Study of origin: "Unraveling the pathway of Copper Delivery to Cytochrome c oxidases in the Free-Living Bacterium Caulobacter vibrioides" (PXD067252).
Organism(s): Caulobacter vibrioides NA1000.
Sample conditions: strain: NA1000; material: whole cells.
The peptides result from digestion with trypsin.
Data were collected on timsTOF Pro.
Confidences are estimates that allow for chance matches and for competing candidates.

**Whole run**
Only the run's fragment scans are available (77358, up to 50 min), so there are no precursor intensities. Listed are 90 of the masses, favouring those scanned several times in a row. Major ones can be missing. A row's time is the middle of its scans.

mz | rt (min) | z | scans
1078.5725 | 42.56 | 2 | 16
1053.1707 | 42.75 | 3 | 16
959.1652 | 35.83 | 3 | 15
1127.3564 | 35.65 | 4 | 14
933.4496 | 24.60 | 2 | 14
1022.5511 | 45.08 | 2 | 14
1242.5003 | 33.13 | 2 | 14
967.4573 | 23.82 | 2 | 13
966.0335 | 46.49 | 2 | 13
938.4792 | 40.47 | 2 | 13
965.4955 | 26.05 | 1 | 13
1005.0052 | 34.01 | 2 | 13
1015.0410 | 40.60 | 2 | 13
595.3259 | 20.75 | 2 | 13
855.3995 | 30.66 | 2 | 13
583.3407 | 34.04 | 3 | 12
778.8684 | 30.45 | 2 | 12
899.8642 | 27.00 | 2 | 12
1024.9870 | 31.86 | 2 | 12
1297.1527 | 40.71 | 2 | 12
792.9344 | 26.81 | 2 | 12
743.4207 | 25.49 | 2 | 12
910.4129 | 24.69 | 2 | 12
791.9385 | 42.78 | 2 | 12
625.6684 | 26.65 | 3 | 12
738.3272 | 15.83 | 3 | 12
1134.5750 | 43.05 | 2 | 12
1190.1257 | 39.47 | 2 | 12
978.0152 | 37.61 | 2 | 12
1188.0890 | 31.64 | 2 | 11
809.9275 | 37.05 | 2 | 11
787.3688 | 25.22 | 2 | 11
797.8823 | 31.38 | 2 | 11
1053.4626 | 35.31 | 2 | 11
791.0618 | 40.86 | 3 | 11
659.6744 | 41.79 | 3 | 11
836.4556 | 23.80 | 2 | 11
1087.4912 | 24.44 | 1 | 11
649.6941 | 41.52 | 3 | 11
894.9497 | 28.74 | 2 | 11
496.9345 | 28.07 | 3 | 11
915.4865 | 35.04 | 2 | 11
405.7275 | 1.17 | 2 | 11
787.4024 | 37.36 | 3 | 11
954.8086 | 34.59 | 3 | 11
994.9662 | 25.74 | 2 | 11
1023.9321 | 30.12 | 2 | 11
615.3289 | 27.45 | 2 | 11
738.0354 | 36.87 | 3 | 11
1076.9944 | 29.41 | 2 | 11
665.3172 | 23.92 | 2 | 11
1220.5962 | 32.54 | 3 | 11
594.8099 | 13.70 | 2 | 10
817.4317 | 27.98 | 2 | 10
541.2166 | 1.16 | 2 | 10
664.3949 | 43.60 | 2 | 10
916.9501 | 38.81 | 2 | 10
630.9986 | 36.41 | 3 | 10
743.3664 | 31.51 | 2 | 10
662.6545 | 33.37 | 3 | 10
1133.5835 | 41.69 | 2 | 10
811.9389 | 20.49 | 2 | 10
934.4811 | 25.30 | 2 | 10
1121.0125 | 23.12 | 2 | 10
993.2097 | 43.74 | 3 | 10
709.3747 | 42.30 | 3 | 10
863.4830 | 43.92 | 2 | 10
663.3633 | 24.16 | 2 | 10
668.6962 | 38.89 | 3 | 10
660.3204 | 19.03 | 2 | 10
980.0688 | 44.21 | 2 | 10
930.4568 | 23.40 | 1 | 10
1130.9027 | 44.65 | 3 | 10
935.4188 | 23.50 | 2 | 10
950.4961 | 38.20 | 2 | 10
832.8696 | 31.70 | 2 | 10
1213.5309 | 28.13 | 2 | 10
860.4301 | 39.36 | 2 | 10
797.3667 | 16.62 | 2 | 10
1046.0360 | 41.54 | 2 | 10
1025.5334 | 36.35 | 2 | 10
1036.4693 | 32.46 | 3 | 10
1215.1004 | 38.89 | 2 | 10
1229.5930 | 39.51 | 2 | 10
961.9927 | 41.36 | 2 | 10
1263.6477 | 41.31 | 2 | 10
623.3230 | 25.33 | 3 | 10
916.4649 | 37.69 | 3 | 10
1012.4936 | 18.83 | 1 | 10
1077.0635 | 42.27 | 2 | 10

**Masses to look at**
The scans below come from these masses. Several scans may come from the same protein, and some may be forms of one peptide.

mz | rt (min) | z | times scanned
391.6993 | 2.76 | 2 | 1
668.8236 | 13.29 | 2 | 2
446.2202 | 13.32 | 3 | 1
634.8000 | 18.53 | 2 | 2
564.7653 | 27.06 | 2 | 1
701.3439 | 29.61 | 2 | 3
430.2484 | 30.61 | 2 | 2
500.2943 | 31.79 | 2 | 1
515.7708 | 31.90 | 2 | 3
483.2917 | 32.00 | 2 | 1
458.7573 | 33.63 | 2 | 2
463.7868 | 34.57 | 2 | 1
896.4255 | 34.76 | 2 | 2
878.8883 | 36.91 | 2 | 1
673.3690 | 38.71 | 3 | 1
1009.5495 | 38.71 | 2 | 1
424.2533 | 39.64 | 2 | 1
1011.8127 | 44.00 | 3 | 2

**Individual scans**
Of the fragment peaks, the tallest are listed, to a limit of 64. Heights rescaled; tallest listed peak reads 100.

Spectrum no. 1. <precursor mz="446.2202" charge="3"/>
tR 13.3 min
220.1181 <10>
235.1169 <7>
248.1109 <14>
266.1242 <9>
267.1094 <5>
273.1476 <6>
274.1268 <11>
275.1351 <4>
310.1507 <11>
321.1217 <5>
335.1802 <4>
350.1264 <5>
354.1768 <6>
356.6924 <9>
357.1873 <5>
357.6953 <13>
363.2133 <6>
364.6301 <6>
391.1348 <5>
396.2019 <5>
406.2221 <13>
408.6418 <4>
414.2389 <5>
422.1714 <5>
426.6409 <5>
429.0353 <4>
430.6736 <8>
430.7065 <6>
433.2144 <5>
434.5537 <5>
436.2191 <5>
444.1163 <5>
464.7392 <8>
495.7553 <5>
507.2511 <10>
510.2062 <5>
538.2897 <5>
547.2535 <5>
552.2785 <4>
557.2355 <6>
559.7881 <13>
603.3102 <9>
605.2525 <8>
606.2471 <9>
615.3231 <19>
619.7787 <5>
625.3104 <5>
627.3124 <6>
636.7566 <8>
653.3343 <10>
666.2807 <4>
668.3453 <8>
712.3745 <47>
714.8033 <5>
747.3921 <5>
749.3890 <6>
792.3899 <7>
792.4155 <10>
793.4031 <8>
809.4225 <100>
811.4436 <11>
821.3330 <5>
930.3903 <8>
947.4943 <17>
Matched peaks: y5 615.3231, y6 +P 712.3745, y6^2 356.6924, y7 +P 809.4225, y10^2 +ATH 559.7881, y11^2 +M 625.3104, y3-NH3 396.2019, y7-NH3 792.3899, y8-H2O^2 464.7392, b5-H2O 510.2062, internal ATH 310.1507
Putative peptide: SMATHPPTTTHR [0.90]

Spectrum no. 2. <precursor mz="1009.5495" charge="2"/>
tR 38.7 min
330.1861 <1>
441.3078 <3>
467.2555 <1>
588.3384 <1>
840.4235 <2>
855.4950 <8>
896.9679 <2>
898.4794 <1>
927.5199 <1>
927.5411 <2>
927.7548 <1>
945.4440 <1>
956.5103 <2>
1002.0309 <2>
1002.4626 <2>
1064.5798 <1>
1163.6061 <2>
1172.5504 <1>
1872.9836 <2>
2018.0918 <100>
Matched peaks: y5 588.3384, y8 +PGL 855.4950, b4 441.3078, b11 1163.6061, p 2018.0918
Putative peptide: ILLTNDDGIHAPGLQALEK [0.60]

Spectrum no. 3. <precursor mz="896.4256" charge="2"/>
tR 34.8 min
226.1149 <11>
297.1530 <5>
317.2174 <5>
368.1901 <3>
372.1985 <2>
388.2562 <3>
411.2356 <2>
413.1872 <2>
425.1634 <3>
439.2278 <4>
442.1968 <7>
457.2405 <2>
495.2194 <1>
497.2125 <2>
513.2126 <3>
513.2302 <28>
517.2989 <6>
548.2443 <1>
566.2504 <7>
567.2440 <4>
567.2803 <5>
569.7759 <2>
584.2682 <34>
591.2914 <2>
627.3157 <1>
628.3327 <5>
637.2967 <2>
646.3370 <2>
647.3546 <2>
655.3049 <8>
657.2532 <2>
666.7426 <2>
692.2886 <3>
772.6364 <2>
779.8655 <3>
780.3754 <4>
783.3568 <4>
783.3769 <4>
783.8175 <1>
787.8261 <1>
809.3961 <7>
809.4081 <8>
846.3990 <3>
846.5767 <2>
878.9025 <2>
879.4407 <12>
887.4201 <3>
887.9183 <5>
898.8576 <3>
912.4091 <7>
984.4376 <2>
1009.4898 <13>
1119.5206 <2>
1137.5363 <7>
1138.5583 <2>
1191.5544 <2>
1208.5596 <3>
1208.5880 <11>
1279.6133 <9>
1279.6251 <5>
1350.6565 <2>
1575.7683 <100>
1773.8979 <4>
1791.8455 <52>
Matched peaks: y3 +GLK 317.2174, y4 +A 388.2562, y5 +E 517.2989, y6 +E 646.3370, y7 +Y 809.4081, y9 +EA 1009.4898, y10 +Q 1137.5363, y11 +A 1208.5880, y12 +A 1279.6133, y13 +A 1350.6565, y15 +PQ 1575.7683, b4 442.1968, b5 +A 513.2302, b6 +A 584.2682, b7 +A 655.3049, b8 +Q 783.3568, b9 +E 912.4091, y6-H2O 628.3327, y10-H2O 1119.5206, y11-NH3 1191.5544, y15-NH3^2 779.8655, b4-NH3 425.1634, b5-H2O 495.2194, b6-H2O 566.2504, b6-NH3 567.2440, b7-H2O 637.2967, p-H2O^2 887.4201, p-NH3^2 887.9183, p 1791.8455, internal PQAAA 439.2278
Putative peptide: TDPQAAAQEAYEEAGLK [0.99]

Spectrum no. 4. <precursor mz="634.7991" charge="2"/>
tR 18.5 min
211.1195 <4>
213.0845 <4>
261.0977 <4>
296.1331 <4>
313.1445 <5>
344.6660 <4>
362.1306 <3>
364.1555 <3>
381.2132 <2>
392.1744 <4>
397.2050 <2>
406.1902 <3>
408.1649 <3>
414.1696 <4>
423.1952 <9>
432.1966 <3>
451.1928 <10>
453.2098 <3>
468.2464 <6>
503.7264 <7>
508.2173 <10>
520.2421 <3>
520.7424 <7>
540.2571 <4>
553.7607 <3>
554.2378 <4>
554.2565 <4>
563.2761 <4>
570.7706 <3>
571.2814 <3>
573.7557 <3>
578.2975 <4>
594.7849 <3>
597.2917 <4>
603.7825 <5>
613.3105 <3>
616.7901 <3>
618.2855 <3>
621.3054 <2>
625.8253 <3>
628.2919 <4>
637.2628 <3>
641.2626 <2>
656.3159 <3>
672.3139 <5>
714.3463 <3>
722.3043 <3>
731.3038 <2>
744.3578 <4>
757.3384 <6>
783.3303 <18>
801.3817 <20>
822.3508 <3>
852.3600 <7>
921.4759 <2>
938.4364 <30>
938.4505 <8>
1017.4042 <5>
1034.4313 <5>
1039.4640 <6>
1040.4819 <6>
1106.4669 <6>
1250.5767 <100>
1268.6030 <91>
Matched peaks: y3 +YAK 381.2132, y4 +S 468.2464, y5 +E 597.2917, y6 +F 744.3578, y7 +G 801.3817, y8 +H 938.4364, y9^2 +T 520.2421, y10^2 +T 570.7706, b6 672.3139, b2-NH3 213.0845, b4-NH3 451.1928, b5-NH3 508.2173, b7-H2O 783.3303, b7-H2O^2 392.1744, b9-NH3 1034.4313, internal THG 296.1331
Putative peptide: QTTHGFESYAK [0.99]

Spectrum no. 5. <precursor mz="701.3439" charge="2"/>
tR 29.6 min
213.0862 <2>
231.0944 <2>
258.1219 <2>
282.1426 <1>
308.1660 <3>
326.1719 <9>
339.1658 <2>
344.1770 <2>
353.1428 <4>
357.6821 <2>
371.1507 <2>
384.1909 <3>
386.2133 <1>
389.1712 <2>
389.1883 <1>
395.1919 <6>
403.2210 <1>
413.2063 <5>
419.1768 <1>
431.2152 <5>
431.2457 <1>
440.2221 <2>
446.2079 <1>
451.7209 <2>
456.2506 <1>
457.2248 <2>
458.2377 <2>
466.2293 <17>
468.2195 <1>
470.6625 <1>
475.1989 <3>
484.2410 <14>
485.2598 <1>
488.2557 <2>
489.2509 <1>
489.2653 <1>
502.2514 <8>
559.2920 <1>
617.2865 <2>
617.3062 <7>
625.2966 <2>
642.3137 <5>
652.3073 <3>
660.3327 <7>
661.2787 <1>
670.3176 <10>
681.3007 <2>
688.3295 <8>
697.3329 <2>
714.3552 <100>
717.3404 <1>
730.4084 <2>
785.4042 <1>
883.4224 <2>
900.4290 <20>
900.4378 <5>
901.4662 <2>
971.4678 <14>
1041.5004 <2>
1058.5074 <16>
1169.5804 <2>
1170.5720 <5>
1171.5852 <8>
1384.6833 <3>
Matched peaks: y4 488.2557, y5 +E 617.3062, y6 +P 714.3552, y6^2 357.6821, y7 +W 900.4290, y8 +A 971.4678, y9 +S 1058.5074, y10 +L 1171.5852, b2 +ET 231.0944, b3 +L 344.1770, b4 +S 431.2152, b5 +A 502.2514, b6 +W 688.3295, y6-NH3 697.3329, y7-NH3 883.4224, b2-H2O 213.0862, b3-H2O 326.1719, b4-H2O 413.2063, b5-H2O 484.2410, b6-H2O 670.3176, a4 403.2210, a6 660.3327, internal AW 258.1219, internal LSAW 458.2377
Putative peptide: ETLSAWPEQGQR [0.99]

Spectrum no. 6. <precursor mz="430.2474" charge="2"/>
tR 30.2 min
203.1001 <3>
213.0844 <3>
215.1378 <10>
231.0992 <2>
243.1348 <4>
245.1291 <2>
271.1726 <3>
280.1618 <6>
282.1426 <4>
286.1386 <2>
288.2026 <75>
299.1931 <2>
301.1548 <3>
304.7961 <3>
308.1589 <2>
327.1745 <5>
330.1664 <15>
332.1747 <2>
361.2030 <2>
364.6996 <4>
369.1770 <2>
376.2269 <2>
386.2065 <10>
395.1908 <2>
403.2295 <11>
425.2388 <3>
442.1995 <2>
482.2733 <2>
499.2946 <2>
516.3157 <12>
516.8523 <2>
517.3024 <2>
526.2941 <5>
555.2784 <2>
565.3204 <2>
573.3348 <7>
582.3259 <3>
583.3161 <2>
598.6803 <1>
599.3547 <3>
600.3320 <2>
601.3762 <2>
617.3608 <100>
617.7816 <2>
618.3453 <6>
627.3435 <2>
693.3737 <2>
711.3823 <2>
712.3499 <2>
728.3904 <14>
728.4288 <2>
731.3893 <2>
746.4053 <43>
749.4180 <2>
Matched peaks: y2 +IR 288.2026, y3 +D 403.2295, y4 +L 516.3157, y5 +T 617.3608, y6 +E 746.4053, b2 +LE 243.1348, y3-NH3 386.2065, y5-H2O 599.3547, y5-NH3 600.3320, y6-H2O 728.3904, y6-H2O^2 364.6996, a2 215.1378, internal ET 231.0992, internal TLD 330.1664
Putative peptide: LETLDIR [0.50]; else LETLDLR [0.50]
I/L variants: identical fragment masses.

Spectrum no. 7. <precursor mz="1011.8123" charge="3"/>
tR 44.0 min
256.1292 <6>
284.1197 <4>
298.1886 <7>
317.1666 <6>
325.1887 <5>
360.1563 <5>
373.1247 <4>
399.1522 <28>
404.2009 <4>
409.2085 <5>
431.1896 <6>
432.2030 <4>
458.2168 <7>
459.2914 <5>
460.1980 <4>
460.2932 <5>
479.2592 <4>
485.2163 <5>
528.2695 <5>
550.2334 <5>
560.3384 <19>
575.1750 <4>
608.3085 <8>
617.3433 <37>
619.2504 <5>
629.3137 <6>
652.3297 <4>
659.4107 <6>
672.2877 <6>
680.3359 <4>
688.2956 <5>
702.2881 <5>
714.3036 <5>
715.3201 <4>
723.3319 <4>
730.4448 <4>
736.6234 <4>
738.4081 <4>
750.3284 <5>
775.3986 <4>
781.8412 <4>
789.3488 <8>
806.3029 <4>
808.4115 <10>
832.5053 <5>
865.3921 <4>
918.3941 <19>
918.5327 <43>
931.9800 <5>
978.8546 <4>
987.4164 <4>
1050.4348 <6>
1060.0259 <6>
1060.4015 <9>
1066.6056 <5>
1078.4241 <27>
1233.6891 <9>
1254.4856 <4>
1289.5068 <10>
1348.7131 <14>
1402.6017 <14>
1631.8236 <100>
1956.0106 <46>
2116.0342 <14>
Matched peaks: y5 459.2914, y6 +T 560.3384, y7 +V 659.4107, y8 +A 730.4448, y10 +ST 918.5327, y13 +PAF 1233.6891, y13^2 617.3433, y14 +D 1348.7131, y17 +PGE 1631.8236, y21 1956.0106, y22 +C(cam) 2116.0342, b5 528.2695, b6 +C(cam) 688.2956, b7 +T 789.3488, b8 +E 918.3941, b9 +C(cam) 1078.4241, b12 +PGG 1289.5068, b13 +L 1402.6017, b9-H2O 1060.4015, internal PGGL 325.1887, internal PGED 399.1522, internal PGGLPG 479.2592
Putative peptide: LDLADC(cam)TEC(cam)PGGLPGEDPAFSTAVTALGAK [0.90]

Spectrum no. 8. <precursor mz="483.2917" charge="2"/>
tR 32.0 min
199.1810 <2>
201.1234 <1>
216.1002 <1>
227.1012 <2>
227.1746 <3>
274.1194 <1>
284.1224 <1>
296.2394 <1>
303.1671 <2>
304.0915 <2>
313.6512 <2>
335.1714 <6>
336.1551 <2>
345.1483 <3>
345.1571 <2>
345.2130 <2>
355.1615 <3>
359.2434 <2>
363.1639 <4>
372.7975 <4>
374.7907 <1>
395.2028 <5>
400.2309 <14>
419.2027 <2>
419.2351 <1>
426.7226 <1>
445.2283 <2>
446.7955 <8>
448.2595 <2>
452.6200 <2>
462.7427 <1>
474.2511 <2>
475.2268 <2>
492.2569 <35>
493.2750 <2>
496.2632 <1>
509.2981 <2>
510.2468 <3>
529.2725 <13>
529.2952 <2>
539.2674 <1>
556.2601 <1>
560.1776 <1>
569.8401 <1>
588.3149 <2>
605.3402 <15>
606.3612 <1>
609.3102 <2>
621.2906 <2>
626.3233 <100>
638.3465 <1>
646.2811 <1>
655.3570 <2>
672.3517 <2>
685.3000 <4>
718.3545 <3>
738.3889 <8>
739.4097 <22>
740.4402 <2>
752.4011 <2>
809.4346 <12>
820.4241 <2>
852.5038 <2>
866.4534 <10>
Matched peaks: y4 400.2309, y5 +E 529.2725, y6 +P 626.3233, y7 +L 739.4097, y8 +I 852.5038, b2 +LI 227.1746, a2 199.1810, internal PE 227.1012, internal PEG 284.1224, internal PEGA 355.1615
Putative peptide: LILPEGAPR [0.99]

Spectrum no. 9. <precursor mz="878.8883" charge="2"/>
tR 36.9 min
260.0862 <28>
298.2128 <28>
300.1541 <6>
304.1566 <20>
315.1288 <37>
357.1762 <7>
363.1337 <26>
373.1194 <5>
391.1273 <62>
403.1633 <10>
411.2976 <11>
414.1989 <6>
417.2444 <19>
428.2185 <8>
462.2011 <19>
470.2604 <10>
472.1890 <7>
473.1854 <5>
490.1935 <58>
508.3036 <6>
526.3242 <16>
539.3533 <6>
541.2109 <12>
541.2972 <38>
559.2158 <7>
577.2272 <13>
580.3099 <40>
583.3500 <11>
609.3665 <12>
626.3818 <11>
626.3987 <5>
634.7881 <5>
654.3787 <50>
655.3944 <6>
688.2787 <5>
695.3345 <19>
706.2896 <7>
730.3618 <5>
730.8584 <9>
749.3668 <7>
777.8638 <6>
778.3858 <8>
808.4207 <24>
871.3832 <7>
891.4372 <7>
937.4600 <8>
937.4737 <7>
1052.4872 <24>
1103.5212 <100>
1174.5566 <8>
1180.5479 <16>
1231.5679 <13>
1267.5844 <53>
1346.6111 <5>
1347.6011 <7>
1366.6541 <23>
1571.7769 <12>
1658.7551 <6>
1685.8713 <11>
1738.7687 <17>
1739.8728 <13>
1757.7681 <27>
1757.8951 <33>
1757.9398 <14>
Matched peaks: y2 +ER 304.1566, y3 +L 417.2444, y4 +Y 580.3099, y5 +D 695.3345, y6 +L 808.4207, y7 +E 937.4600, y8 +D 1052.4872, y9 +Q 1180.5479, y10 +S 1267.5844, y11 +V 1366.6541, y13^2 +GM 777.8638, b3 +SDG 260.0862, b4 +M 391.1273, b5 +V 490.1935, b6 +S 577.2272, b4-H2O 373.1194, b5-H2O 472.1890, b6-H2O 559.2158, a4 363.1337, a5 462.2011, internal DGMV 403.1633, internal DELD 473.1854
Putative peptide: SDGMVSQDELDYLER [0.99]
Probably co-isolated: ALILDGAPDAASGELTDK, charge 2, m/z 878.95; its peaks: b3 298.2128, b4 411.2976, b5 526.3242, b7 654.3787, y7 749.3668, y9 891.4372, y11 1103.5212, y12 1174.5566, y14 1346.6111

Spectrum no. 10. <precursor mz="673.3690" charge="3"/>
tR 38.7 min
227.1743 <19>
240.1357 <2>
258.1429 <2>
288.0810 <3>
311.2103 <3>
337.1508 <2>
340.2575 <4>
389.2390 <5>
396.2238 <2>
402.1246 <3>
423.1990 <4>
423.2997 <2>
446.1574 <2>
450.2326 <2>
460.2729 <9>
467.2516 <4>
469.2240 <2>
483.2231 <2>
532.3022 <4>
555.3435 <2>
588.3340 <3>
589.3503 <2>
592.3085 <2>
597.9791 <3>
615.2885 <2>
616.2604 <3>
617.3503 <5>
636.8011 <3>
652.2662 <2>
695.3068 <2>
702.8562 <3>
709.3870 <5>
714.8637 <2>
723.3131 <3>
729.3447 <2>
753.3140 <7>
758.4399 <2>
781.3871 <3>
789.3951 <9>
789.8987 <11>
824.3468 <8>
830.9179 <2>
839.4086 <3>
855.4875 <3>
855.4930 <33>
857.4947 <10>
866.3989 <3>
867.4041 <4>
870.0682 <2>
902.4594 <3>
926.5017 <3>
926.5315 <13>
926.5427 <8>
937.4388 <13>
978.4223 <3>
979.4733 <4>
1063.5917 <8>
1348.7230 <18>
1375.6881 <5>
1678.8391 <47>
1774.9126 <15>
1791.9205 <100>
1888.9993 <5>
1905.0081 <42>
Matched peaks: y3 +LEK 389.2390, y4 +A 460.2729, y5 +Q 588.3340, y7 +GL 758.4399, y8 +P 855.4930, y9 +A 926.5315, y10 +H 1063.5917, y10^2 532.3022, y12^2 +GI 617.3503, y13 +D 1348.7230, y15^2 +ND 789.3951, y16 +T 1678.8391, y17 +L 1791.9205, y17^3 597.9791, y18 +L 1905.0081, b2 +IL 227.1743, b3 +L 340.2575, b5 +TN 555.3435, y2-H2O 258.1429, y16-H2O^2 830.9179, y17-NH3 1774.9126, b4-H2O 423.2997, internal DDG 288.0810, internal PGLQ 396.2238, internal NDDG 402.1246, internal DGIH 423.1990, y15^2 iso1 789.8987
Putative peptide: ILLTNDDGIHAPGLQALEK [0.99]

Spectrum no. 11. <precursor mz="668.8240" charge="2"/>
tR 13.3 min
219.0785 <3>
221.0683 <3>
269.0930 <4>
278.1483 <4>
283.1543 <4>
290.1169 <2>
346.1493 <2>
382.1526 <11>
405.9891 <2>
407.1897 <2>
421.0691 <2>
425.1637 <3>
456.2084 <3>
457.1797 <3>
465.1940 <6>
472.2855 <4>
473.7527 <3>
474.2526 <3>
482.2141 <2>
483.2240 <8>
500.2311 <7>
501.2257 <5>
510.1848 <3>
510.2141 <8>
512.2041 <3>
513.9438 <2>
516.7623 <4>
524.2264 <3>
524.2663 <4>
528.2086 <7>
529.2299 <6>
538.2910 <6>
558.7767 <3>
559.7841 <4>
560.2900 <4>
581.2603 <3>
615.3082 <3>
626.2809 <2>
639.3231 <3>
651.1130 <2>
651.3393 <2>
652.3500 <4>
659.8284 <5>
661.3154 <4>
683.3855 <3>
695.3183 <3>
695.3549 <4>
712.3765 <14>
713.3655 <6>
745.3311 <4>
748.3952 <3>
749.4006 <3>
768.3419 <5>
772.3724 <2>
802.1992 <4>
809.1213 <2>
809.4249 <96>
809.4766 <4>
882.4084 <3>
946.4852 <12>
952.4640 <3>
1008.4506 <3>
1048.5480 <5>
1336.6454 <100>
Same neutral mass as scan 1, at another charge and at about the same time. Recurring here: that scan's y6, y7 and y10^2.
Matched peaks: y6 712.3765, y7 +P 809.4249, y8 +H 946.4852, y8^2 473.7527, y9^2 +T 524.2663, y10^2 +A 559.7841, b2 +SM 219.0785, b3 +A 290.1169, y6-NH3 695.3549, b5-H2O 510.2141, p-H2O^2 659.8284, p 1336.6454, y10^2 iso1 560.2900
Putative peptide: SMATHPPTTTHR [0.90]

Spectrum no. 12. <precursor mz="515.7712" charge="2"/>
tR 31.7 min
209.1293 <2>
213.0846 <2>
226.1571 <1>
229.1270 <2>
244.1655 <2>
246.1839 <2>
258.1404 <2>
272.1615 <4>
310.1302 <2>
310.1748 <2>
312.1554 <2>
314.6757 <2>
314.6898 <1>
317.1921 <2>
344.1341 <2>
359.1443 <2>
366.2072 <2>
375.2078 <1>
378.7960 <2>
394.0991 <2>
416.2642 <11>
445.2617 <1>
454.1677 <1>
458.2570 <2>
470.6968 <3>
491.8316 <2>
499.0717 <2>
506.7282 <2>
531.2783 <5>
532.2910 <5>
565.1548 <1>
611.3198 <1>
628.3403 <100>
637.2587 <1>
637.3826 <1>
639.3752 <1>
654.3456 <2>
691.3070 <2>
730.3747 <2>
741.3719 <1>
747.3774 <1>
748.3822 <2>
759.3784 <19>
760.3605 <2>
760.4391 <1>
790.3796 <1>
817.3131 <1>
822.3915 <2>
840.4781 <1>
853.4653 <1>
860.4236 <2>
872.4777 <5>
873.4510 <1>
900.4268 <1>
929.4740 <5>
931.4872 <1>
Matched peaks: y3 +AAR 317.1921, y4 +V 416.2642, y5 +D 531.2783, y6 +P 628.3403, y6^2 314.6757, y7 +M 759.3784, y8 +L 872.4777, y9 +G 929.4740, b3 +TGL 272.1615, y2-NH3 229.1270, y6-NH3 611.3198, y7-H2O 741.3719, a3 244.1655, internal PD 213.0846, internal PDV 312.1554
Putative peptide: TGLMPDVAAR [0.99]

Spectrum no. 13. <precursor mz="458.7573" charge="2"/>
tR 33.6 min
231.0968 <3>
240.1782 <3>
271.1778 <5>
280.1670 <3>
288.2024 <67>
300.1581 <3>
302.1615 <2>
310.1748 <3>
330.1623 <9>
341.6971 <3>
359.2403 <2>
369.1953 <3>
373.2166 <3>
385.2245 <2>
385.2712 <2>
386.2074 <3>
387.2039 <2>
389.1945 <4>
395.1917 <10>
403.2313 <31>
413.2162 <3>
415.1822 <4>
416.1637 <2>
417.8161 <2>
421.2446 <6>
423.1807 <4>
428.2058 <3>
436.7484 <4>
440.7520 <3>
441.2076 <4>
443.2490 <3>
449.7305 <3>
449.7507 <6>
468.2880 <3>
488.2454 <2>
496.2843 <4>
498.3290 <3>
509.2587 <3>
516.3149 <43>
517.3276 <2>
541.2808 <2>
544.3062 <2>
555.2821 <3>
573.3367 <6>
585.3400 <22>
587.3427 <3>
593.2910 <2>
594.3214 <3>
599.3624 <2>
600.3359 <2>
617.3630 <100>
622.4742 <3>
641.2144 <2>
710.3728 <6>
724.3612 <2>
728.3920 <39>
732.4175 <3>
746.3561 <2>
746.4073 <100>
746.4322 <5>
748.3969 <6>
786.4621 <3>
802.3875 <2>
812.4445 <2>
Matched peaks: y2 +LR 288.2024, y3 +D 403.2313, y4 +L 516.3149, y5 +T 617.3630, y6 +E 746.4073, b3 +GLE 300.1581, y2-NH3 271.1778, y3-H2O 385.2245, y3-NH3 386.2074, y5-NH3 600.3359, y6-H2O 728.3920, y7-H2O^2 421.2446, p-H2O^2 449.7507, internal ET 231.0968, internal TLDL 443.2490
Putative peptide: GLETLDLR [0.99]

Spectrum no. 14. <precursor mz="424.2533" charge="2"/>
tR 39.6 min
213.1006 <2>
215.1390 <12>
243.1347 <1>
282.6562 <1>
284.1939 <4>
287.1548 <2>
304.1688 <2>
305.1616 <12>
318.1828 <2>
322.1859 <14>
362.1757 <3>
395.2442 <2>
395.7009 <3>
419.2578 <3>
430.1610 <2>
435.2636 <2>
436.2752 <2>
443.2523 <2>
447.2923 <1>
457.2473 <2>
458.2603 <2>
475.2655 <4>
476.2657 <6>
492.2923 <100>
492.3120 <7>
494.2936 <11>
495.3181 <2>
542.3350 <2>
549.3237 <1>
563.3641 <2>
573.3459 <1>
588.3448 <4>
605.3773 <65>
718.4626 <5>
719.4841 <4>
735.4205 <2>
Matched peaks: y2 +FR 322.1859, y3 +L 435.2636, y4 +G 492.2923, y5 +I 605.3773, y6 +L 718.4626, b2 +EL 243.1347, y2-NH3 305.1616, y4-NH3 475.2655, y5-NH3 588.3448, a2 215.1390, internal GLF 318.1828
Putative peptide: ELIGLFR [0.99]

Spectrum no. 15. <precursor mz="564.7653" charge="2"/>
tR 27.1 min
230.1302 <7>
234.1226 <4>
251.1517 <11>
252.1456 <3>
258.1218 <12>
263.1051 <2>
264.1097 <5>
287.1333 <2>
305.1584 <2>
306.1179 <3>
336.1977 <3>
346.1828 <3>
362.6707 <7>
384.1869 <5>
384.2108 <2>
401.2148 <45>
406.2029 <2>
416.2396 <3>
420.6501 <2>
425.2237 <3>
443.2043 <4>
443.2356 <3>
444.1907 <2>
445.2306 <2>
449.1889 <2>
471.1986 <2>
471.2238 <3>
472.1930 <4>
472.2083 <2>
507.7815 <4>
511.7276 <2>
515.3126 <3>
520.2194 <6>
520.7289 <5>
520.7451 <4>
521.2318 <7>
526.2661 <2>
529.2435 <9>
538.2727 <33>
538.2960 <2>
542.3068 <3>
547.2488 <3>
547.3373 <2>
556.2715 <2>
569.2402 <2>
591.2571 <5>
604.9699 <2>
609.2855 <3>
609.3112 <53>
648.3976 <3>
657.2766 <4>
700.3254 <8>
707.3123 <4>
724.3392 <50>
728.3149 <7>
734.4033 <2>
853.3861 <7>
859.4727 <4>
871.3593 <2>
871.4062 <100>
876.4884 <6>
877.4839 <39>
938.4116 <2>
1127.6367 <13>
Matched peaks: y3 +PER 401.2148, y4 +H 538.2727, y5 +A 609.3112, y5^2 305.1584, y6 +D 724.3392, y6^2 362.6707, y7 +F 871.4062, y8^2 +W 529.2435, b2 +AW 258.1218, b4 +FD 520.2194, b5 +A 591.2571, b6 +H 728.3149, y2-NH3 287.1333, y3-NH3 384.1869, y6-NH3 707.3123, y8-NH3^2 520.7289, a2 230.1302, a6 700.3254, internal FD 263.1051, internal FDAH 471.1986, y8-NH3^2 iso1 521.2318
Putative peptide: AWFDAHPER [0.99]

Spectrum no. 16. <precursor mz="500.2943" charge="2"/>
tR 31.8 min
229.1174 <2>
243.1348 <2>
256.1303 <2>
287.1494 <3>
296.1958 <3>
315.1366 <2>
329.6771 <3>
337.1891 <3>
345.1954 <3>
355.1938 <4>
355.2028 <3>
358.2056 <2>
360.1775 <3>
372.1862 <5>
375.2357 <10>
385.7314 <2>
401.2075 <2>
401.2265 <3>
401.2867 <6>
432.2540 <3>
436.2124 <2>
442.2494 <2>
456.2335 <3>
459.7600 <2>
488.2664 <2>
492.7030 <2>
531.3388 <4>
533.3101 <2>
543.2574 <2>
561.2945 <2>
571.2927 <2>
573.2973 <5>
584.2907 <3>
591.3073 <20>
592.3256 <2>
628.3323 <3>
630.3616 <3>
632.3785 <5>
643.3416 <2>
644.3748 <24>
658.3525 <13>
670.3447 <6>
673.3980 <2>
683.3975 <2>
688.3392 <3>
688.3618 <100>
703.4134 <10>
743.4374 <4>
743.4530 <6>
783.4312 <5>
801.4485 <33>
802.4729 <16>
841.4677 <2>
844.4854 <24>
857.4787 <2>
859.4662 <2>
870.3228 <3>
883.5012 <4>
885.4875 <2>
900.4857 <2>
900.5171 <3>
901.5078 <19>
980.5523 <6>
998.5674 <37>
Matched peaks: y3 +LSR 375.2357, y5 +SE 591.3073, y6 +P 688.3618, y7 +L 801.4485, y7^2 401.2265, y8 +V 900.5171, y3-NH3 358.2056, y5-H2O 573.2973, y5-H2O^2 287.1494, y6-H2O 670.3447, y7-H2O 783.4312, y8-NH3^2 442.2494, internal EL 243.1348
Putative peptide: VVLPSELSR [0.99]

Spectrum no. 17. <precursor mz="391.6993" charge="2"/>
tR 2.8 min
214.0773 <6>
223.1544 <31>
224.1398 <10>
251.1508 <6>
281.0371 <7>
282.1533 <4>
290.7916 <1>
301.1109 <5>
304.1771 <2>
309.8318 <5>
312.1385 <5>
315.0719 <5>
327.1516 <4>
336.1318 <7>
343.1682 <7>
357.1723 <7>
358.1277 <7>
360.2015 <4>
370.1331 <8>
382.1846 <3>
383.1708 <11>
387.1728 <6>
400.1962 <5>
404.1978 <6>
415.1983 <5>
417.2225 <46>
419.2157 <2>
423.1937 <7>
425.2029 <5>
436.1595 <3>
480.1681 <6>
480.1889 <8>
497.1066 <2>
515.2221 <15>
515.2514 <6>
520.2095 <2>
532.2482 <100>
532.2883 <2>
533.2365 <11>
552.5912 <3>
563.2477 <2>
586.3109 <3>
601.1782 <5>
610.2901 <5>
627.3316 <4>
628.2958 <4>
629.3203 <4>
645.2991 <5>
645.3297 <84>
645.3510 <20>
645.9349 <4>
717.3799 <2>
Matched peaks: y3 +QGR 360.2015, y4 +G 417.2225, y5 +D 532.2482, y6 +I 645.3297, b2 +HI 251.1508, b4 +DG 423.1937, y3-NH3 343.1682, y4-NH3 400.1962, y5-NH3 515.2221, y6-H2O 627.3316, y6-NH3 628.2958, b5-H2O 533.2365, a2 223.1544
Putative peptide: HIDGQGR [0.99]

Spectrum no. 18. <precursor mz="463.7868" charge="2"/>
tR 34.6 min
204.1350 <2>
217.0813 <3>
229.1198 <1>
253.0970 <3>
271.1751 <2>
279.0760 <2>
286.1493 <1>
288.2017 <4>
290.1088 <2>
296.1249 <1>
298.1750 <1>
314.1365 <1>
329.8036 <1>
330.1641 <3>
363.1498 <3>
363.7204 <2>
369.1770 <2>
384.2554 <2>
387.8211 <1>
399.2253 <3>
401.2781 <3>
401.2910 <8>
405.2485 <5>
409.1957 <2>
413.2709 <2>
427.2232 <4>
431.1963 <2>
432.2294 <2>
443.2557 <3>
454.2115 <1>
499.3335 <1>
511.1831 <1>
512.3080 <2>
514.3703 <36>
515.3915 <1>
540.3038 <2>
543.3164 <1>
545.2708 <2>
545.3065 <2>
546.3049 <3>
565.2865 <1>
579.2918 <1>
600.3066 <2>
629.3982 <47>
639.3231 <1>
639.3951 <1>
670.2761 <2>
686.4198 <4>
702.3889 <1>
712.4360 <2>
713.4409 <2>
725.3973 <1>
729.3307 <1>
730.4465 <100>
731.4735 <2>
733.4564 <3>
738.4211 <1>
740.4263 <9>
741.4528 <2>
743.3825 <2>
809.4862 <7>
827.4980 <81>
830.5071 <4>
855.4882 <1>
Matched peaks: y2 +IR 288.2017, y3 +I 401.2910, y4 +L 514.3703, y5 +D 629.3982, y6 +T 730.4465, y7 +P 827.4980, b3 +VPT 298.1750, y2-NH3 271.1751, y3-NH3 384.2554, y6-H2O 712.4360, y7-H2O 809.4862, y7-H2O^2 405.2485, internal TD 217.0813, internal DL 229.1198, internal PTD-H2O 296.1249, internal PTD 314.1365, internal TDL 330.1641, internal PTDLI 540.3038
Putative peptide: VPTDLIIR [0.99]

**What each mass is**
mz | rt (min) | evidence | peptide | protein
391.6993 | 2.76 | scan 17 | HIDGQGR | metZ
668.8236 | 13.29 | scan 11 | SMATHPPTTTHR | metZ
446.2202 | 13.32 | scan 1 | SMATHPPTTTHR | metZ
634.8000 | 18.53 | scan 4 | QTTHGFESYAK | DnaJ-like protein djlA (A0A0H3C8I2)
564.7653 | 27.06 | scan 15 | AWFDAHPER | Uncharacterized protein (A0A0H3C776)
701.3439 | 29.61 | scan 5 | ETLSAWPEQGQR | Phosphohydrolase, MutT/nudix family protein (A0A0H3CBV5)
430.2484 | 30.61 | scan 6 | LETLDIR (I or L uncertain) | metZ
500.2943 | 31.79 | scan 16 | VVLPSELSR | Tetratricopeptide repeat family protein (A0A0H3C4K3)
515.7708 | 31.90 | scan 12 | TGLMPDVAAR | Tetratricopeptide repeat family protein (A0A0H3C4K3)
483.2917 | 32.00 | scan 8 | LILPEGAPR | Capsular polysaccharide biosynthesis protein (A0A0H3C7I7)
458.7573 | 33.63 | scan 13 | GLETLDLR | metZ
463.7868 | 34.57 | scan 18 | VPTDLIIR | CelR-family transcriptional regulator (A0A0H3CA99)
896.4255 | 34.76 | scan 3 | TDPQAAAQEAYEEAGLK | Phosphohydrolase, MutT/nudix family protein (A0A0H3CBV5)
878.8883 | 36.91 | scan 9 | SDGMVSQDELDYLER | DnaJ-like protein djlA (A0A0H3C8I2)
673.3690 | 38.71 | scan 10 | ILLTNDDGIHAPGLQALEK | surE
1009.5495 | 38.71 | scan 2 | ILLTNDDGIHAPGLQALEK (uncertain) | surE, if the peptide is right
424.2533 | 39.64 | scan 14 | ELIGLFR | Capsular polysaccharide biosynthesis protein (A0A0H3C7I7)
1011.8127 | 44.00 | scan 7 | LDLADC(cam)TEC(cam)PGGLPGEDPAFSTAVTALGAK | DnaJ-like protein djlA (A0A0H3C8I2)

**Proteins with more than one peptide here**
- Scans 1, 6, 11, 13 and 17: 4 peptides of O-succinylhomoserine sulfhydrylase (metZ, A0A0H3C9I9). These scans cover residues 211-217, 256-263 and 343-354 of its 394 residues.
- Scans 3 and 5: 2 peptides of Phosphohydrolase, MutT/nudix family protein (CCNA_02354, A0A0H3CBV5). These scans cover residues 59-75 and 111-122 of its 187 residues.
- Scans 4, 7 and 9: 3 peptides of DnaJ-like protein djlA (CCNA_02218, A0A0H3C8I2). These scans cover residues 15-44, 83-93 and 119-133 of its 231 residues.
- Scans 8 and 14: 2 peptides of Capsular polysaccharide biosynthesis protein (CCNA_00668, A0A0H3C7I7). These scans cover residues 94-102 and 252-258 of its 350 residues.
- Scans 12 and 16: 2 peptides of Tetratricopeptide repeat family protein (CCNA_00141, A0A0H3C4K3). These scans cover residues 151-159 and 164-173 of its 271 residues.